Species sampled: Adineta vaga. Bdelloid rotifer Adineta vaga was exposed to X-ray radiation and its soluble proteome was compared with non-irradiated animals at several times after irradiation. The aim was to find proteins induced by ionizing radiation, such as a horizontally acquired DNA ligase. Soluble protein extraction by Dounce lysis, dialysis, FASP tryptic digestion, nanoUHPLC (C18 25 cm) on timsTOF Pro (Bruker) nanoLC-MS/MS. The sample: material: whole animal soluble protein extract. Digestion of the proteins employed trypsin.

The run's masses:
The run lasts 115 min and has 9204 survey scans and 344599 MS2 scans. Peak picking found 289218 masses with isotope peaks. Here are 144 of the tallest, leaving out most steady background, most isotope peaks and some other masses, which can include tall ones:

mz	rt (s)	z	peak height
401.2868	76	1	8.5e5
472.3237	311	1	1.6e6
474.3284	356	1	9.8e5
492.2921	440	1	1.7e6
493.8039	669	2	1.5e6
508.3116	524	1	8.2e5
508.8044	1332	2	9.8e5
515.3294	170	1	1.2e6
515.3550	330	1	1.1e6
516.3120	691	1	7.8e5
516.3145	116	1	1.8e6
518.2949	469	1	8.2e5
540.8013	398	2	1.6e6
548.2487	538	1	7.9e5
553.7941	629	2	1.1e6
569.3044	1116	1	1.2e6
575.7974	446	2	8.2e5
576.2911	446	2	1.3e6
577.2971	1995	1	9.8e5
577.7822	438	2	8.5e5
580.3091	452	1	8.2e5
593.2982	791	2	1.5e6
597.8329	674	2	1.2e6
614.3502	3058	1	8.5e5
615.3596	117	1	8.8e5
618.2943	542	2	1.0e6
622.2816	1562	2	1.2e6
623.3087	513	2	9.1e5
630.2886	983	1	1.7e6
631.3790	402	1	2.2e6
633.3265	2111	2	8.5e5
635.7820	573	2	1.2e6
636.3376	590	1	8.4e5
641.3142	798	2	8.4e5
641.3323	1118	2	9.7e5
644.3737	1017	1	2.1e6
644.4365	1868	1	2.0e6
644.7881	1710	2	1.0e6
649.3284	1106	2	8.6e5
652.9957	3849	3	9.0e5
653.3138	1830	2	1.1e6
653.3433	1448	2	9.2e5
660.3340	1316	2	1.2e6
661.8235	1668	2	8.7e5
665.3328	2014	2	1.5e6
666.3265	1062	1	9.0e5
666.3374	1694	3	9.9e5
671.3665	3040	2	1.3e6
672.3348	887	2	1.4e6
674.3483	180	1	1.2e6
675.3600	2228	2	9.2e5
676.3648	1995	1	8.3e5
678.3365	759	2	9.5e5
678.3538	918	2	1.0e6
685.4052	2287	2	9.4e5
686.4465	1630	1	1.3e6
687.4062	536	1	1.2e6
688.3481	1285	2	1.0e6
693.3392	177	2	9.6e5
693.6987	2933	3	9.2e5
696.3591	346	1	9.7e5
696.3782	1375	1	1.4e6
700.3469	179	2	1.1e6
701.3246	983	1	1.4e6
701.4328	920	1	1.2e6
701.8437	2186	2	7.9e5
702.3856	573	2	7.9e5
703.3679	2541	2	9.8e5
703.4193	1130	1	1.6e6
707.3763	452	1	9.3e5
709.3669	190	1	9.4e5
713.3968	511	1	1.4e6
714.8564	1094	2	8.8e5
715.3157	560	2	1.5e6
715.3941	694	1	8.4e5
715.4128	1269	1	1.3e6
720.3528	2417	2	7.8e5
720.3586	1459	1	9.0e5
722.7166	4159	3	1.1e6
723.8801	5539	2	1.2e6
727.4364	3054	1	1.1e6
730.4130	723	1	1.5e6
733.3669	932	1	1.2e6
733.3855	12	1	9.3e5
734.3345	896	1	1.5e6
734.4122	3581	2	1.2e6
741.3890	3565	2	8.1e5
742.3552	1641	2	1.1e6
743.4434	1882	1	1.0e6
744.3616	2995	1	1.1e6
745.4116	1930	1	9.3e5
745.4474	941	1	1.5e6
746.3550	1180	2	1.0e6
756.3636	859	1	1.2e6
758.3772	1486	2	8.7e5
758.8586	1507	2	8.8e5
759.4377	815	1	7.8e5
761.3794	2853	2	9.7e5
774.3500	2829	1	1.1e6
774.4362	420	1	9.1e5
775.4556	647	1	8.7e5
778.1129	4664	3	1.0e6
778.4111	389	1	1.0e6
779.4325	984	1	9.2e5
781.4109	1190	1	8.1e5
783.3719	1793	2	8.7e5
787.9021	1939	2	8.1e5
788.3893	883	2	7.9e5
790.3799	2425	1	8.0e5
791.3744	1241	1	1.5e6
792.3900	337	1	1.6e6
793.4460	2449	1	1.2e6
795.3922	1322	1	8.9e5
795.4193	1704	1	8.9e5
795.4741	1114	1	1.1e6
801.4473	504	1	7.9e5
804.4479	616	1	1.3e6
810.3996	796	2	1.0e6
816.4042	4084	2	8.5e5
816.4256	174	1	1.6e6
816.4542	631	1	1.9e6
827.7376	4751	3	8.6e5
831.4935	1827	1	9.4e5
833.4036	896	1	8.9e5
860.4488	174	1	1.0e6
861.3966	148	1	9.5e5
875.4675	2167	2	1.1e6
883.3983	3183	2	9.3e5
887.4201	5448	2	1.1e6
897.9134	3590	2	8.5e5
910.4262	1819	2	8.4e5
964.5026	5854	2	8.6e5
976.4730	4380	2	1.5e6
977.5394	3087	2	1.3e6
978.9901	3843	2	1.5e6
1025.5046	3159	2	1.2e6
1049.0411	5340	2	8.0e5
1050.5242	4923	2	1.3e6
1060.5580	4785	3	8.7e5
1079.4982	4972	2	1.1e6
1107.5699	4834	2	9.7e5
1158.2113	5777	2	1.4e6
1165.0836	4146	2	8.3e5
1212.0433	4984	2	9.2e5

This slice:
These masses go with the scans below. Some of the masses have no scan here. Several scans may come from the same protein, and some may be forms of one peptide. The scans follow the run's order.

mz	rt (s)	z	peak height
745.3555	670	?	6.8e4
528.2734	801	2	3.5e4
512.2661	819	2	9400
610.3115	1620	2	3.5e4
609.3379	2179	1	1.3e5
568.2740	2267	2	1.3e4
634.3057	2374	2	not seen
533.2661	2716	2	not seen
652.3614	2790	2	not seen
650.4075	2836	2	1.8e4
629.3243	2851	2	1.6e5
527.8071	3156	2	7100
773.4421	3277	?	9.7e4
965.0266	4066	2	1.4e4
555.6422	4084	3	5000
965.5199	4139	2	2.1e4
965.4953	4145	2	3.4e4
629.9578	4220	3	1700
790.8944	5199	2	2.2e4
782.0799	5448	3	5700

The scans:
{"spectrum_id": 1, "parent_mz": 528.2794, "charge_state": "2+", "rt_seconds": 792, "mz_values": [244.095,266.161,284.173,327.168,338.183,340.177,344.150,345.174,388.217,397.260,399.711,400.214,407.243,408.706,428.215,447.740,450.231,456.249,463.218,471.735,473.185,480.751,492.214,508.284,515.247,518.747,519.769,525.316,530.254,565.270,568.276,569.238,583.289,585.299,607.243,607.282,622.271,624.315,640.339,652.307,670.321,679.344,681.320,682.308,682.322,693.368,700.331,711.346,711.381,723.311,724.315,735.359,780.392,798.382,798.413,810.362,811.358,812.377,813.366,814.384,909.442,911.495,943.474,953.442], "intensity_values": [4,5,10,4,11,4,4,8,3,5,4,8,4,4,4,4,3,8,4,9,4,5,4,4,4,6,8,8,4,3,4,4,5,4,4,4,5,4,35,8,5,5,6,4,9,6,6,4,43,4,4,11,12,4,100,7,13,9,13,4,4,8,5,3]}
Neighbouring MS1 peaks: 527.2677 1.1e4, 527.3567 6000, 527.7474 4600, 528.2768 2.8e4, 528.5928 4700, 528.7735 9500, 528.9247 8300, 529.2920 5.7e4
Possible identities:
1) SGLSADQLHK (confident)
Protein: Epidermal growth factor receptor substrate 15-like 1 (EDS130_LOCUS16024, A0A814MPC5, Adineta ricciae)
Explained peaks: y2 +HK at 284.173, y3 +L at 397.260, y4 +Q at 525.316, y5 +D at 640.339, y6 +A at 711.381, y7 +S at 798.413, y7²⁺ at 399.711, y8 +L at 911.495, y8²⁺ at 456.249, b4 at 345.174, b9 at 909.442, y2-H2O at 266.161, y4-NH3 at 508.284, y6-H2O at 693.368, y7-H2O at 780.392, y8-NH3²⁺ at 447.740, b4-H2O at 327.168, precursor-NH3²⁺ at 519.769, DQ internal at 244.095, ADQL internal at 428.215

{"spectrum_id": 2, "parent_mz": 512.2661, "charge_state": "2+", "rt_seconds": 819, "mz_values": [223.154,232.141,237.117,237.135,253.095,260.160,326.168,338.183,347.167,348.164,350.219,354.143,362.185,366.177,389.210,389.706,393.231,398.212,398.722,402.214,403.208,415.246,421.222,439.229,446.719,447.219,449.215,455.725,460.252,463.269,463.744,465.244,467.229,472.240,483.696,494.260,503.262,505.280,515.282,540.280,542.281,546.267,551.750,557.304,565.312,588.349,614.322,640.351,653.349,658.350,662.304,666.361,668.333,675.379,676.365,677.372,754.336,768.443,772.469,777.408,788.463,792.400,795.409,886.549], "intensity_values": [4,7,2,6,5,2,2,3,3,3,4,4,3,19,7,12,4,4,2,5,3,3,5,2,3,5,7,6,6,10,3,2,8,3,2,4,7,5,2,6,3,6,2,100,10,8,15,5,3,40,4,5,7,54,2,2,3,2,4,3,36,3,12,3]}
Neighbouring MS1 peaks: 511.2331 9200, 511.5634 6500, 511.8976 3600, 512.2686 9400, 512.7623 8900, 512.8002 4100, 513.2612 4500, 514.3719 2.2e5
Possible identities:
1) IDHTLPDGR (likely)
Explained peaks: y2 +GR at 232.141, y3 +D at 347.167, y5 +LP at 557.304, y6 +T at 658.350, y7 +H at 795.409, y7²⁺ at 398.212, y8²⁺ +D at 455.725, b3 +IDH at 366.177, b4 +T at 467.229, b6 +LP at 677.372, b7 +D at 792.400, y5-NH3 at 540.280, y6-H2O at 640.351, y7-H2O at 777.408, y7-H2O²⁺ at 389.210, y8-H2O²⁺ at 446.719, b3-H2O at 348.164, b4-H2O at 449.215, a3 at 338.183, a4 at 439.229, precursor-H2O²⁺ at 503.262, DH internal at 253.095, DHT internal at 354.143

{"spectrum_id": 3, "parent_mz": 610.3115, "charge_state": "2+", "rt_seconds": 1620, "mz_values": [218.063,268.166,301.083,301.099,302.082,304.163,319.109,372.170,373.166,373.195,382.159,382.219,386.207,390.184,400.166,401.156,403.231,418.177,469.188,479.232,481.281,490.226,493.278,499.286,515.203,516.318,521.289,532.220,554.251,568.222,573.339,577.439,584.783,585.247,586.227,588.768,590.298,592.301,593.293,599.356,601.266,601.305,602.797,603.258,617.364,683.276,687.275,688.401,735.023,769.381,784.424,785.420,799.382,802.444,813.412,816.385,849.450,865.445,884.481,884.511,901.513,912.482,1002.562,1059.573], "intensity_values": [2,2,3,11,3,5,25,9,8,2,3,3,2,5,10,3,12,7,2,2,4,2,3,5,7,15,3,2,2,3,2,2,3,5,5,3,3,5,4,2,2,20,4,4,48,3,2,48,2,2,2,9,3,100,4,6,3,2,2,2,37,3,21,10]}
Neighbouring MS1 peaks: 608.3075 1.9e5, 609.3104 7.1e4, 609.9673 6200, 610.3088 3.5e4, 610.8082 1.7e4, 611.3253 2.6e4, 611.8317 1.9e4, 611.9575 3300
Possible identities:
1) C(+57.02)GTVNATLVER (confident)
Protein: Epidermal growth factor receptor substrate 15-like 1 (EDS130_LOCUS16024, A0A814MPC5, Adineta ricciae)
Explained peaks: y2 +ER at 304.163, y3 +V at 403.231, y4 +L at 516.318, y5 +T at 617.364, y6 +A at 688.401, y7 +N at 802.444, y8 +V at 901.513, y9 +T at 1002.562, y10 +G at 1059.573, b2 +C(+57.02)G at 218.063, b3 +T at 319.109, b4 +V at 418.177, b5 +N at 532.220, b6 +A at 603.258, y3-NH3 at 386.207, y4-NH3 at 499.286, y5-H2O at 599.356, y7-NH3 at 785.420, y8-NH3 at 884.481, y10-H2O²⁺ at 521.289, b3-H2O at 301.099, b4-H2O at 400.166, b6-H2O at 585.247, b6-NH3 at 586.227, b7-NH3 at 687.275, b8-H2O at 799.382, a4 at 390.184, precursor-H2O²⁺ at 601.305

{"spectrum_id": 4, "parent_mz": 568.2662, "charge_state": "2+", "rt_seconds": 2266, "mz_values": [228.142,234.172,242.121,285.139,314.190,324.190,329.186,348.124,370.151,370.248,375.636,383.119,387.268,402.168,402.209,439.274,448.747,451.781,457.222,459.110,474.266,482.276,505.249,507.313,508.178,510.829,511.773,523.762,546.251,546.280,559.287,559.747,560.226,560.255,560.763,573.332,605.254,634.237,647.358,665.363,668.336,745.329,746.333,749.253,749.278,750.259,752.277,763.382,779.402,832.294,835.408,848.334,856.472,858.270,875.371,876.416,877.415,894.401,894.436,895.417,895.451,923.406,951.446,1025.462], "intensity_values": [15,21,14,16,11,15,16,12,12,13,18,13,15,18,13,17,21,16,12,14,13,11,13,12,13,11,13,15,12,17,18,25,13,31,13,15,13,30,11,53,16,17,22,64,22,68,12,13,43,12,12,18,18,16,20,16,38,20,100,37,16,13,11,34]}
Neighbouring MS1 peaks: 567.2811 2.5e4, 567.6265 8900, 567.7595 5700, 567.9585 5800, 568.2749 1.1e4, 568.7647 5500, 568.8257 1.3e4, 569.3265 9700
Possible identities: unassigned

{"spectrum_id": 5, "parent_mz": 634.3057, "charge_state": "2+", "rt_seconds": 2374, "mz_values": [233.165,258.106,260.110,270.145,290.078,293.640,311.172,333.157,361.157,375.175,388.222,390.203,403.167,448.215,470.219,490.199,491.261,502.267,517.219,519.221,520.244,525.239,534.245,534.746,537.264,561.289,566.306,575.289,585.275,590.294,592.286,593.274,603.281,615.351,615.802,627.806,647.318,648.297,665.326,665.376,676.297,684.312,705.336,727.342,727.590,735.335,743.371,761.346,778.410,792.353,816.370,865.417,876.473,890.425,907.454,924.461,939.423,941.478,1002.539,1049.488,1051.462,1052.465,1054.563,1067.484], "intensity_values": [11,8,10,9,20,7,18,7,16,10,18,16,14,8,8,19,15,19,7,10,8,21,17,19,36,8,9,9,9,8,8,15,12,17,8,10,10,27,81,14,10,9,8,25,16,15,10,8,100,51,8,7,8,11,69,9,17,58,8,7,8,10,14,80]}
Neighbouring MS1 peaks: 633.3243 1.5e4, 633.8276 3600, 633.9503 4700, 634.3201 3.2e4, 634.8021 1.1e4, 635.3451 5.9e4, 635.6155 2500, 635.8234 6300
Possible identities:
1) SLC(+57.02)EIQFNEK (confident)
Protein: Epidermal growth factor receptor substrate 15-like 1 (EDS130_LOCUS16024, A0A814MPC5, Adineta ricciae)
Explained peaks: y3 +NEK at 390.203, y4 +F at 537.264, y5 +Q at 665.326, y6 +I at 778.410, y7 +E at 907.454, y8 +C(+57.02) at 1067.484, y8²⁺ at 534.245, b3 +SLC(+57.02) at 361.157, b4 +E at 490.199, b5 +I at 603.281, y4-NH3 at 520.244, y5-H2O at 647.318, y5-NH3 at 648.297, y7-NH3 at 890.425, y8-H2O²⁺ at 525.239, b5-H2O at 585.275, a3 at 333.157, a5 at 575.289, C(+57.02)E internal at 290.078, LC(+57.02)E internal at 403.167, QFNE internal at 519.221, y8²⁺ 13C at 534.746

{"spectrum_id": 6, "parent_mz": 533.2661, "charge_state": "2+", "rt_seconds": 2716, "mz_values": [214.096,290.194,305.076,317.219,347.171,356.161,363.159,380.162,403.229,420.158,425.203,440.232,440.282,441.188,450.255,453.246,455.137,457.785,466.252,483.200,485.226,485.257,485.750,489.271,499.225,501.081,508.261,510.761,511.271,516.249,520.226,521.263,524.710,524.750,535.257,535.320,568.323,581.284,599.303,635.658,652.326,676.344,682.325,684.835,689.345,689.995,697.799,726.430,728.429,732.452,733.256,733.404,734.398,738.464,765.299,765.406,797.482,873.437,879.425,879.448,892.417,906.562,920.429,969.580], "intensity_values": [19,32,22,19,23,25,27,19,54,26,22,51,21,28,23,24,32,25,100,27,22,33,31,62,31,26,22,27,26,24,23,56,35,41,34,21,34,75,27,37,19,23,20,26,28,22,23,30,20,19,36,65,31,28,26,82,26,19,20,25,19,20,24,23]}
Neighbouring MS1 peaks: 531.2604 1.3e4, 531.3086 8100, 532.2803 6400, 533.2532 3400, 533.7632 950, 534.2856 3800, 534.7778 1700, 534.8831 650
Possible identities:
1) WNLADPHGR (confident)
Protein: Epidermal growth factor receptor substrate 15-like 1 (EDS130_LOCUS16024, A0A814MPC5, Adineta ricciae)
Explained peaks: y4 at 466.252, y5 +D at 581.284, y6 +A at 652.326, y7 +L at 765.406, y8 +N at 879.448, y8²⁺ at 440.232, b4 at 485.257, precursor-NH3²⁺ at 524.750

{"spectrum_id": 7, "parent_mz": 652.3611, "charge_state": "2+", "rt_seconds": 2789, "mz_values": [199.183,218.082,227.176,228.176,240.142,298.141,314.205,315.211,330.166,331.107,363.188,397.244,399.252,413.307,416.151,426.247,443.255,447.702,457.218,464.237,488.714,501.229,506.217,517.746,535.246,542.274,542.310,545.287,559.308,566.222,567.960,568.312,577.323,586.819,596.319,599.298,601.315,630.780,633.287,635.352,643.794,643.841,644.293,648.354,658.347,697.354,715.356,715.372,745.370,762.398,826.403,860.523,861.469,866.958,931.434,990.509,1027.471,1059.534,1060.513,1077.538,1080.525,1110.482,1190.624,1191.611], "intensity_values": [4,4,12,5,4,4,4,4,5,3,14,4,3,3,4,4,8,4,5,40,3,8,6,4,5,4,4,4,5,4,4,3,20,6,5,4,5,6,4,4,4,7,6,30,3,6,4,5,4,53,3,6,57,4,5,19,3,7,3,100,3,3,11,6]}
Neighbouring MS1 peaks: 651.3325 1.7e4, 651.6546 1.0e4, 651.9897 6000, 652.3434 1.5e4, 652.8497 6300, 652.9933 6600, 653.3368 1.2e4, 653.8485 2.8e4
Possible identities:
1) LLSEVNALTSEK (confident)
Protein: Epidermal growth factor receptor substrate 15-like 1 (EDS130_LOCUS16024, A0A814MPC5, Adineta ricciae)
Explained peaks: y3 +SEK at 363.188, y4 +T at 464.237, y5 +L at 577.323, y6 +A at 648.354, y7 +N at 762.398, y8 +V at 861.469, y9 +E at 990.509, y10 +S at 1077.538, y11 +L at 1190.624, b2 +LL at 227.176, b3 +S at 314.205, b4 +E at 443.255, b5 +V at 542.310, y5-H2O at 559.308, y7-NH3 at 745.370, y10-H2O at 1059.534, y10-NH3 at 1060.513, y11-H2O²⁺ at 586.819, a2 at 199.183, precursor-NH3²⁺ at 643.841, LSE internal at 330.166

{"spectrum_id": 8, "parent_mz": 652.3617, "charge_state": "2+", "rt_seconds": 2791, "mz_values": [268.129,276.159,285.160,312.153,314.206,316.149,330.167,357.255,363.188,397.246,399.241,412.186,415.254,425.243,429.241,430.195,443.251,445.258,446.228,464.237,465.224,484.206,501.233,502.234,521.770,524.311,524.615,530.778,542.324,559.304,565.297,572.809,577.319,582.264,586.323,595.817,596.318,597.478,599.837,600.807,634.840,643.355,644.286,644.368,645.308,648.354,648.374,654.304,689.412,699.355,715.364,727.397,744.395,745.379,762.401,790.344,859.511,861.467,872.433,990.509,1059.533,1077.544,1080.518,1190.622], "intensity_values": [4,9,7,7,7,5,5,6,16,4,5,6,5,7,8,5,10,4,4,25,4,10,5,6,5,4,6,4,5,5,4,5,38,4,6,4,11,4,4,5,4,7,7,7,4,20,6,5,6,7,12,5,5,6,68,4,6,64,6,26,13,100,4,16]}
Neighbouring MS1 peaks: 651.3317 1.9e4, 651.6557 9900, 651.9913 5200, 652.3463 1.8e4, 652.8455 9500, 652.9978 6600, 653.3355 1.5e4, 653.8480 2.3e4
Same precursor as scan 7 and at about the same time. Shared peaks include scan 7's y4, y5, y6, y7, y8, y9, y10 and y11.
Possible identities:
1) LLSEVNALTSEK (confident)
Protein: Epidermal growth factor receptor substrate 15-like 1 (EDS130_LOCUS16024, A0A814MPC5, Adineta ricciae)
Explained peaks: y2 +EK at 276.159, y3 +S at 363.188, y4 +T at 464.237, y5 +L at 577.319, y6 +A at 648.354, y7 +N at 762.401, y8 +V at 861.467, y9 +E at 990.509, y10 +S at 1077.544, y11 +L at 1190.622, y11²⁺ at 595.817, b3 +LLS at 314.206, b4 +E at 443.251, b5 +V at 542.324, b7 +NA at 727.397, y4-H2O at 446.228, y5-H2O at 559.304, y7-H2O at 744.395, y7-NH3 at 745.379, y10-H2O at 1059.533, b4-H2O at 425.243, b5-H2O at 524.311, a4 at 415.254, precursor-H2O²⁺ at 643.355, LSE-H2O internal at 312.153, SEV internal at 316.149, LSE internal at 330.167, SEVN internal at 430.195

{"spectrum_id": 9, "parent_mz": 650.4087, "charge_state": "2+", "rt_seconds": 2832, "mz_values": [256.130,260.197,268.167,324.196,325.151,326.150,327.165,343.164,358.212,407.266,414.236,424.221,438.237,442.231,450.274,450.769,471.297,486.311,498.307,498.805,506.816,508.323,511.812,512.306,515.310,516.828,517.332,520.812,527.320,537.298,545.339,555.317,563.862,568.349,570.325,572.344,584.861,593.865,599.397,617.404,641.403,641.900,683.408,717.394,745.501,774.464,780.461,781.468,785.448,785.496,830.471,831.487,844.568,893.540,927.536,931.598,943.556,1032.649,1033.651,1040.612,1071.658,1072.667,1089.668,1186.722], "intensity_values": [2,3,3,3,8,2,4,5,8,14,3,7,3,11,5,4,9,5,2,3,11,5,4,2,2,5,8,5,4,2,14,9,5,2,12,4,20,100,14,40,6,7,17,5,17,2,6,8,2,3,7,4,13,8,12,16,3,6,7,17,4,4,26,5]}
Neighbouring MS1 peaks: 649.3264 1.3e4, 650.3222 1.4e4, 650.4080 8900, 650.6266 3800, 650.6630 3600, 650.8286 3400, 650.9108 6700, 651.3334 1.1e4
Possible identities:
1) LPGTSVKPIFLK (confident)
Protein: Epidermal growth factor receptor substrate 15-like 1 (EDS130_LOCUS16024, A0A814MPC5, Adineta ricciae)
Explained peaks: y2 +LK at 260.197, y3 +F at 407.266, y5 +PI at 617.404, y6 +K at 745.501, y7 +V at 844.568, y8 +S at 931.598, y9 +T at 1032.649, y9²⁺ at 516.828, y10 +G at 1089.668, y10²⁺ at 545.339, y11 +P at 1186.722, y11²⁺ at 593.865, b3 +LPG at 268.167, b6 +TSV at 555.317, b7 +K at 683.408, b8 +P at 780.461, b9 +I at 893.540, b10 +F at 1040.612, b10²⁺ at 520.812, y10-H2O at 1071.658, y11-H2O²⁺ at 584.861, b5-H2O at 438.237, b11-H2O²⁺ at 568.349, a6 at 527.320, precursor-H2O²⁺ at 641.403, precursor-NH3²⁺ at 641.900, PGT internal at 256.130, PGTS internal at 343.164, PIF internal at 358.212, PGTSV internal at 442.231, PIFL internal at 471.297, KPIF internal at 486.311, PGTSVK internal at 570.325, y9 13C at 1033.651, y10-H2O 13C at 1072.667

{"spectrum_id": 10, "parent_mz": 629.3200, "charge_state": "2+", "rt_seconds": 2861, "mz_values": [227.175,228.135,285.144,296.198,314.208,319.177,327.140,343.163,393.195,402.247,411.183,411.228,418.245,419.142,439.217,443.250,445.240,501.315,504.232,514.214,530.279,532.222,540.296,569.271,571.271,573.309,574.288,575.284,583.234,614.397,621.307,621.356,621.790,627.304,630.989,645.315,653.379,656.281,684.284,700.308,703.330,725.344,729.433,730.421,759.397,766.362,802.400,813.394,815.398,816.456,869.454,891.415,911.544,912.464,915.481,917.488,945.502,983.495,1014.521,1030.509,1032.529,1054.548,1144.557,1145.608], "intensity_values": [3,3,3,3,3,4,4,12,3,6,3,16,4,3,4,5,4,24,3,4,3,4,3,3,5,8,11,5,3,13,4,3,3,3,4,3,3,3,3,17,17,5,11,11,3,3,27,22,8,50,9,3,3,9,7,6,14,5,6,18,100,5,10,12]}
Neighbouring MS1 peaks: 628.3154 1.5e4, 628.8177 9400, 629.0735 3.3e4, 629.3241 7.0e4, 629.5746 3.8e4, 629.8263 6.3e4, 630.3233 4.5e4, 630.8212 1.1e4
Possible identities:
1) LNDLVEYYTK (confident)
Protein: RING-type domain-containing protein (XAT740_LOCUS18433, A0A814P489, Adineta ricciae)
Explained peaks: y3 +YTK at 411.228, y4 +Y at 574.288, y5 +E at 703.330, y6 +V at 802.400, y7 +L at 915.481, y8 +D at 1030.509, y9 +N at 1144.557, b2 +LN at 228.135, b3 +D at 343.163, y6-NH3²⁺ at 393.195, b4-NH3 at 439.217

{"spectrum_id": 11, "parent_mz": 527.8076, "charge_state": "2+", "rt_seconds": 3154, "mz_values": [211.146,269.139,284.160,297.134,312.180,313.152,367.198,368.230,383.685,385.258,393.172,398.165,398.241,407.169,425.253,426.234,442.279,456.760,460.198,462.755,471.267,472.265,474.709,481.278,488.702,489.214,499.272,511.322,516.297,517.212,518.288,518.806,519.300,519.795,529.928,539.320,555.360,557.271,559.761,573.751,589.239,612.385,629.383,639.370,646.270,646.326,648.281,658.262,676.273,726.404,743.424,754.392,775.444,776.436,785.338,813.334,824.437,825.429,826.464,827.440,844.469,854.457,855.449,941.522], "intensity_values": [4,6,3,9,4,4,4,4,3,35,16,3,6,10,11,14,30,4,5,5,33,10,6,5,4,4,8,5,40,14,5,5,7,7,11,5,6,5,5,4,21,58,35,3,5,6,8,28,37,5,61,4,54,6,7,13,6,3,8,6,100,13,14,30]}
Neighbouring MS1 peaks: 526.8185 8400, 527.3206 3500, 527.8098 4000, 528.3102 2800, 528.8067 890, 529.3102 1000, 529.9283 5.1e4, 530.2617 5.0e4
Possible identities:
1) LPTNLMPIR (confident)
Protein: Epidermal growth factor receptor substrate 15-like 1 (EDS130_LOCUS16024, A0A814MPC5, Adineta ricciae)
Explained peaks: y3 +PIR at 385.258, y4 +M at 516.297, y5 +L at 629.383, y6 +N at 743.424, y7 +T at 844.469, y8 +P at 941.522, y8²⁺ at 471.267, b2 +LP at 211.146, b4 +TN at 426.234, b5 +L at 539.320, y3-NH3 at 368.230, y4-NH3 at 499.272, y6-NH3 at 726.404, y7-H2O at 826.464, y7-NH3 at 827.440, y8-NH3²⁺ at 462.755, a4 at 398.241, a5 at 511.322, precursor-H2O²⁺ at 518.806, precursor-NH3²⁺ at 519.300, PTN internal at 313.152

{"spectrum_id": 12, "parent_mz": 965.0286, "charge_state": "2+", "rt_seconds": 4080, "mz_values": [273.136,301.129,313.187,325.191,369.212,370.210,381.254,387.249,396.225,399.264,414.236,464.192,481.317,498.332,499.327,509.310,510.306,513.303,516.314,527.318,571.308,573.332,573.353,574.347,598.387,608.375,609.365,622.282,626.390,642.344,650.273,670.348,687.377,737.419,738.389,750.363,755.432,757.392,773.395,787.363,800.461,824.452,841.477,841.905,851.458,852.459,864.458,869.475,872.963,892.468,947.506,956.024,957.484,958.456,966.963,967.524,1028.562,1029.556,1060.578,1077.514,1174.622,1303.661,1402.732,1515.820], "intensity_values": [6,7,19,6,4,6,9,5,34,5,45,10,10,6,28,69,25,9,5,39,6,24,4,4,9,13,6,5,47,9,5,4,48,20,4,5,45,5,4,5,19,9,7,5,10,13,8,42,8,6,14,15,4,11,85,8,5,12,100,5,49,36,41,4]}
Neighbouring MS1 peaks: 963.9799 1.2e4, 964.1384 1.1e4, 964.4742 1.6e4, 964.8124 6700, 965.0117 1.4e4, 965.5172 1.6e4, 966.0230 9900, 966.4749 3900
Possible identities:
1) LAQTIVENPYLNGEVIR (confident)
Protein: Glycosyl hydrolase family 13 catalytic domain-containing protein (EDS130_LOCUS19679, A0A814NK98, Adineta ricciae)
Explained peaks: y4 at 516.314, y5 +G at 573.332, y6 +N at 687.377, y7 +L at 800.461, y9 +PY at 1060.578, y10 +N at 1174.622, y11 +E at 1303.661, y12 +V at 1402.732, y13 +I at 1515.820, y15²⁺ +QT at 872.963, b3 +LAQ at 313.187, b4 +T at 414.236, b5 +I at 527.318, b6 +V at 626.390, b7 +E at 755.432, b8 +N at 869.475, y6-NH3 at 670.348, y15-NH3²⁺ at 864.458, b4-H2O at 396.225, b5-H2O at 509.310, b6-H2O at 608.375, b6-NH3 at 609.365, b7-H2O at 737.419, b8-H2O at 851.458, a5 at 499.327, a8 at 841.477, precursor-H2O²⁺ at 956.024

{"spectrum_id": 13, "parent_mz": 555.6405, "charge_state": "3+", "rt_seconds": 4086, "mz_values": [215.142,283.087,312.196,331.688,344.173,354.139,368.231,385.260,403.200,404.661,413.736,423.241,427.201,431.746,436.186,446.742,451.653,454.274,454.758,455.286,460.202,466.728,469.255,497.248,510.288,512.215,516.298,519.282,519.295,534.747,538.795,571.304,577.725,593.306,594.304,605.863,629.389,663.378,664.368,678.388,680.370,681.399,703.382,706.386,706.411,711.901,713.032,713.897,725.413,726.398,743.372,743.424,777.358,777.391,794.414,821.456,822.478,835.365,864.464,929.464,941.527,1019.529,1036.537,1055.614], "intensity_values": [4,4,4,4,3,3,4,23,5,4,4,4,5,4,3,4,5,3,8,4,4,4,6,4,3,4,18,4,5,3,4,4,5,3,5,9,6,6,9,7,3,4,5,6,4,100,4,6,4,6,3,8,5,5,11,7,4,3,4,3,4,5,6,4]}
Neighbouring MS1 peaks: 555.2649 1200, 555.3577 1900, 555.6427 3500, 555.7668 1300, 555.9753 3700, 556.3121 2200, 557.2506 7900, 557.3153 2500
Against scan 11, this peptide measures about 610.30 Da heavier. Shared peaks include that scan's y3, y4, y5, y6 and y8. Shifted by that mass: that scan's b2 to 821.456 (b7 here), b4 to 1036.537 (b9 here).
Possible identities:
1) ELPDRLPTNLMPIR (confident)
Protein: Epidermal growth factor receptor substrate 15-like 1 (EDS130_LOCUS16024, A0A814MPC5, Adineta ricciae)
Explained peaks: y3 +PIR at 385.260, y4 +M at 516.298, y5 +L at 629.389, y6 +N at 743.424, y8 +PT at 941.527, y10²⁺ +RL at 605.863, y11²⁺ +D at 663.378, y12²⁺ +P at 711.901, b7 at 821.456, b9 +TN at 1036.537, y3-NH3 at 368.231, y6-NH3 at 726.398, y7-H2O²⁺ at 413.736, y9-NH3²⁺ at 519.295, y12-NH3²⁺ at 703.382, b5-H2O at 593.306, b6-H2O at 706.386, b9-NH3 at 1019.529, b12-H2O²⁺ at 680.370, a2 at 215.142, a3 at 312.196

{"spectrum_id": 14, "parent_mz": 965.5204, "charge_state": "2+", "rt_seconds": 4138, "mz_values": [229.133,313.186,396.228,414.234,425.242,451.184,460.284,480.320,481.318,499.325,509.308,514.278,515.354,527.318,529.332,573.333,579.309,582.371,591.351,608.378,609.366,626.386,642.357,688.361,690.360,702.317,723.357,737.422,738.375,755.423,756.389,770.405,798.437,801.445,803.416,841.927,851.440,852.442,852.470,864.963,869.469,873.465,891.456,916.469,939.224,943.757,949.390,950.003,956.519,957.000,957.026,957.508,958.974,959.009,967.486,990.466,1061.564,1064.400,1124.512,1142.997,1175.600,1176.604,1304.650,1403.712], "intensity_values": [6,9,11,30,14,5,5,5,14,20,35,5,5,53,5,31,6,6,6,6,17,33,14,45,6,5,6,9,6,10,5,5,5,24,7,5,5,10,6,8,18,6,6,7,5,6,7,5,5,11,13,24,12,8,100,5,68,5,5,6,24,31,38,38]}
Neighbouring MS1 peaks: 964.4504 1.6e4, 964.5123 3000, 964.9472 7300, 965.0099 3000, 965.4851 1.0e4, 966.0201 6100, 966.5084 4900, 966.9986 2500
Against scan 12, this peptide measures about 0.98 Da heavier. Recurring here: that scan's b3, b4, b5, b6, b7, b8 and y5. Shifted by that mass: scan 12's y6 to 688.361, y7 to 801.445, y9 to 1061.564, y10 to 1175.600, y11 to 1304.650.
Possible identities:
1) LAQTIVENPYLN(+0.98)GEVIR (confident)
Protein: Glycosyl hydrolase family 13 catalytic domain-containing protein (EDS130_LOCUS19679, A0A814NK98, Adineta ricciae)
Explained peaks: y5 at 573.333, y6 +N(+0.98) at 688.361, y7 +L at 801.445, y9 +PY at 1061.564, y10 +N at 1175.600, y11 +E at 1304.650, y12 +V at 1403.712, y15²⁺ +QTI at 873.465, b3 +LAQ at 313.186, b4 +T at 414.234, b5 +I at 527.318, b6 +V at 626.386, b7 +E at 755.423, b8 +N at 869.469, b4-H2O at 396.228, b5-H2O at 509.308, b6-H2O at 608.378, b6-NH3 at 609.366, b7-H2O at 737.422, b8-NH3 at 852.442, a5 at 499.325, precursor-H2O²⁺ at 956.519, precursor-NH3²⁺ at 957.000, precursor-NH3²⁺ 13C at 957.508, y10 13C at 1176.604

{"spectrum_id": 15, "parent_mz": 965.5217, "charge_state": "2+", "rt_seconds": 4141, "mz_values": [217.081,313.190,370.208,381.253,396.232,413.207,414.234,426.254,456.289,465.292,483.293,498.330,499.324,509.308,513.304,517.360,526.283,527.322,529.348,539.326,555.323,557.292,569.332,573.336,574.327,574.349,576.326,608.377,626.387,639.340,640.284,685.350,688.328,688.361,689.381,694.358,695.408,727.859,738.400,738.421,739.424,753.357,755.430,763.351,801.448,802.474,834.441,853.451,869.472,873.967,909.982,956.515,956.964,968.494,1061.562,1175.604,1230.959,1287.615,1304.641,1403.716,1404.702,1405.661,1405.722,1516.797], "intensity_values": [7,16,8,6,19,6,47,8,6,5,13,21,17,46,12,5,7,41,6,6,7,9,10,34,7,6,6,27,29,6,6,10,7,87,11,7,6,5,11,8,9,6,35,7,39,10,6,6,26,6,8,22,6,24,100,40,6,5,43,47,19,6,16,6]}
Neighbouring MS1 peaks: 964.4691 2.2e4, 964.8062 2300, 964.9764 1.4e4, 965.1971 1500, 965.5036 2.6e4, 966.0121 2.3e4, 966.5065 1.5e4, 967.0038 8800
Same precursor as scan 14 and at about the same time. Shared peaks include that scan's b8, y5, y6, y7, y9, y10, y11 and y12.
Possible identities:
1) LAQTIVENPYLN(+0.98)GEVIR (confident)
Protein: Glycosyl hydrolase family 13 catalytic domain-containing protein (EDS130_LOCUS19679, A0A814NK98, Adineta ricciae)
Explained peaks: y5 at 573.336, y6 +N(+0.98) at 688.361, y7 +L at 801.448, y9 +PY at 1061.562, y10 +N at 1175.604, y11 +E at 1304.641, y12 +V at 1403.716, y13 +I at 1516.797, b3 +LAQ at 313.190, b4 +T at 414.234, b5 +I at 527.322, b6 +V at 626.387, b7 +E at 755.430, b8 +N at 869.472, y5-H2O at 555.323, y11-NH3 at 1287.615, b5-H2O at 509.308, b6-H2O at 608.377, b7-NH3 at 738.400, a5 at 499.324, precursor-H2O²⁺ at 956.515

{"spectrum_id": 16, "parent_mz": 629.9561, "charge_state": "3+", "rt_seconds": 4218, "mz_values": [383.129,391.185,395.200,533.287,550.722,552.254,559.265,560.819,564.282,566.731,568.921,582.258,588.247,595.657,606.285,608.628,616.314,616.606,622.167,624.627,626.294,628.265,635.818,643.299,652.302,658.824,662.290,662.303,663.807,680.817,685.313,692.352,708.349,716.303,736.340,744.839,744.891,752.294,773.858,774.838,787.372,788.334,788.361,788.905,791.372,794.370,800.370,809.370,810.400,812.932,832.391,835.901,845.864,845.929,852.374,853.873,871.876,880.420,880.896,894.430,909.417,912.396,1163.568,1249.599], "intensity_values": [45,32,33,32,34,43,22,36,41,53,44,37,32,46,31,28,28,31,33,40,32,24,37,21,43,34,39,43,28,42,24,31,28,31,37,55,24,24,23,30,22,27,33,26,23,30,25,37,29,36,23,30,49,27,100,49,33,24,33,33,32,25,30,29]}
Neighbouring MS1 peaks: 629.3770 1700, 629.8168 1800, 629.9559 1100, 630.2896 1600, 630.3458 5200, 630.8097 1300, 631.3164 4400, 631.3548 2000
Possible identities: unassigned

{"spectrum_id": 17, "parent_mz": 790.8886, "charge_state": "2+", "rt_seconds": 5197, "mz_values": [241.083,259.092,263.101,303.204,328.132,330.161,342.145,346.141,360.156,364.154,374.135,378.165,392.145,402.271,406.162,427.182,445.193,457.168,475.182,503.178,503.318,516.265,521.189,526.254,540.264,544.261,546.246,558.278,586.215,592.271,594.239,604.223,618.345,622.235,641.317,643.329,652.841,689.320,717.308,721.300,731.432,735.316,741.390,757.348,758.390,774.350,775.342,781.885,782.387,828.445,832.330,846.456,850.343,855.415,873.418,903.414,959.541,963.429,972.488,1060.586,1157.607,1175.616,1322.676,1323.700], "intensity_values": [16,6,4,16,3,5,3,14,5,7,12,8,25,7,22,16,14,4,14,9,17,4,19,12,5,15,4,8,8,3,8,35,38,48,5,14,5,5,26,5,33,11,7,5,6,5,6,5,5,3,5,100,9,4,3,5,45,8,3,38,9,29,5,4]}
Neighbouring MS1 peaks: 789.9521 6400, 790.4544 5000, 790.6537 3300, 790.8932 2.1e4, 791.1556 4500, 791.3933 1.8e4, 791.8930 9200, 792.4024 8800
Possible identities:
1) (+42.01)-SEFDTIDLDTVVGK (confident)
Protein: Epidermal growth factor receptor substrate 15-like 1 (EDS130_LOCUS16024, A0A814MPC5, Adineta ricciae)
Explained peaks: y3 +VGK at 303.204, y4 +V at 402.271, y5 +T at 503.318, y6 +D at 618.345, y7 +L at 731.432, y8 +D at 846.456, y9 +I at 959.541, y10 +T at 1060.586, y11 +D at 1175.616, y12 +F at 1322.676, b2 +(+42.01)-SE at 259.092, b3 +F at 406.162, b4 +D at 521.189, b5 +T at 622.235, b6 +I at 735.316, b7 +D at 850.343, b8 +L at 963.429, y8-H2O at 828.445, y11-H2O at 1157.607, y12-H2O²⁺ at 652.841, b2-H2O at 241.083, b4-H2O at 503.178, b5-H2O at 604.223, b6-H2O at 717.308, b7-H2O at 832.330, a3 at 378.165, a5 at 594.239, precursor-H2O²⁺ at 781.885, FD internal at 263.101, EFD-H2O internal at 374.135, EFD internal at 392.145, DTID internal at 445.193, precursor-H2O²⁺ 13C at 782.387

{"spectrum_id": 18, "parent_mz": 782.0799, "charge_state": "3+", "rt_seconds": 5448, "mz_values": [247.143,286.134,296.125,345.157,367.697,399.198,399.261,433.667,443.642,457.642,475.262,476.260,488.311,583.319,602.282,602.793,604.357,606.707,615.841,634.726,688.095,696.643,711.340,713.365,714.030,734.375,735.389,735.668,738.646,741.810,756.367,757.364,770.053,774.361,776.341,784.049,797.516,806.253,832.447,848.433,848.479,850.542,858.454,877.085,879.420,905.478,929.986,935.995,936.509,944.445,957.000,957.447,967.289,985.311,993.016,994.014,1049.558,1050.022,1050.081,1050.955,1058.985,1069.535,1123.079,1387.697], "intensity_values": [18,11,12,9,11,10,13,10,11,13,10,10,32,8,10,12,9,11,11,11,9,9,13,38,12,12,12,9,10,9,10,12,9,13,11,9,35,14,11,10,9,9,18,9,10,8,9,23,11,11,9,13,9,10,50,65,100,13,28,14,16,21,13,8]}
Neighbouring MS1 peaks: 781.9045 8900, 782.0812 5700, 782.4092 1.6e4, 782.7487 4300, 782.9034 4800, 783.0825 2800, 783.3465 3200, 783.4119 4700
Possible identities:
1) VFLDGVFNHSSLAC(+57.02)PLVLIDK (probable)
Protein: Glycosyl hydrolase family 13 catalytic domain-containing protein (EDS130_LOCUS19679, A0A814NK98, Adineta ricciae)
Explained peaks: y4 at 488.311, y7 +PLV at 797.516, y7²⁺ at 399.261, y18²⁺ at 993.016, y19²⁺ +L at 1049.558, y20²⁺ +F at 1123.079, b2 +VF at 247.143, b4 +LD at 475.262, b11²⁺ at 602.282, b13 +LA at 1387.697, b14²⁺ +C(+57.02) at 774.361, y15-H2O²⁺ at 848.433, LAC(+57.02) internal at 345.157

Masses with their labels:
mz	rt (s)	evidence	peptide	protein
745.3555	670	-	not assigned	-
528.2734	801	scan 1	SGLSADQLHK	Epidermal growth factor receptor substrate 15-like 1 (A0A814MPC5)
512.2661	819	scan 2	IDHTLPDGR (uncertain)	-
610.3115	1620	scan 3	C(+57.02)GTVNATLVER	Epidermal growth factor receptor substrate 15-like 1 (A0A814MPC5)
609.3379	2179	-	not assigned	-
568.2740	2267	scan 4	not assigned	-
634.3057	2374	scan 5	SLC(+57.02)EIQFNEK	Epidermal growth factor receptor substrate 15-like 1 (A0A814MPC5)
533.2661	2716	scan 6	WNLADPHGR	Epidermal growth factor receptor substrate 15-like 1 (A0A814MPC5)
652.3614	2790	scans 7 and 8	LLSEVNALTSEK	Epidermal growth factor receptor substrate 15-like 1 (A0A814MPC5)
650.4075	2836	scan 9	LPGTSVKPIFLK	Epidermal growth factor receptor substrate 15-like 1 (A0A814MPC5)
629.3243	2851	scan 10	LNDLVEYYTK	RING-type domain-containing protein (A0A814P489)
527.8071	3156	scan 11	LPTNLMPIR	Epidermal growth factor receptor substrate 15-like 1 (A0A814MPC5)
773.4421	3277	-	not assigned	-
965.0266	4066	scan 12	LAQTIVENPYLNGEVIR	Glycosyl hydrolase family 13 catalytic domain-containing protein (A0A814NK98)
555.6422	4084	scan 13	ELPDRLPTNLMPIR	Epidermal growth factor receptor substrate 15-like 1 (A0A814MPC5)
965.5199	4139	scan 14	LAQTIVENPYLN(+0.98)GEVIR	Glycosyl hydrolase family 13 catalytic domain-containing protein (A0A814NK98)
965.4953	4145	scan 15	LAQTIVENPYLN(+0.98)GEVIR	Glycosyl hydrolase family 13 catalytic domain-containing protein (A0A814NK98)
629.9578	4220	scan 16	not assigned	-
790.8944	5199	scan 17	(+42.01)-SEFDTIDLDTVVGK	Epidermal growth factor receptor substrate 15-like 1 (A0A814MPC5)
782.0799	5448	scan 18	VFLDGVFNHSSLAC(+57.02)PLVLIDK	Glycosyl hydrolase family 13 catalytic domain-containing protein (A0A814NK98)

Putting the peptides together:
- Scans 1, 3, 5, 6, 7, 8, 9, 11, 13 and 17: 9 peptides of Epidermal growth factor receptor substrate 15-like 1 (EDS130_LOCUS16024, A0A814MPC5, Adineta ricciae). These scans cover residues 2-15, 59-67, 146-167, 202-215, 369-390 and 408-418 of its 709 residues.
- Scans 12, 14, 15 and 18: 2 peptides of Glycosyl hydrolase family 13 catalytic domain-containing protein (EDS130_LOCUS19679, A0A814NK98, Adineta ricciae). These scans cover residues 519-535 and 802-822 of its 1153 residues.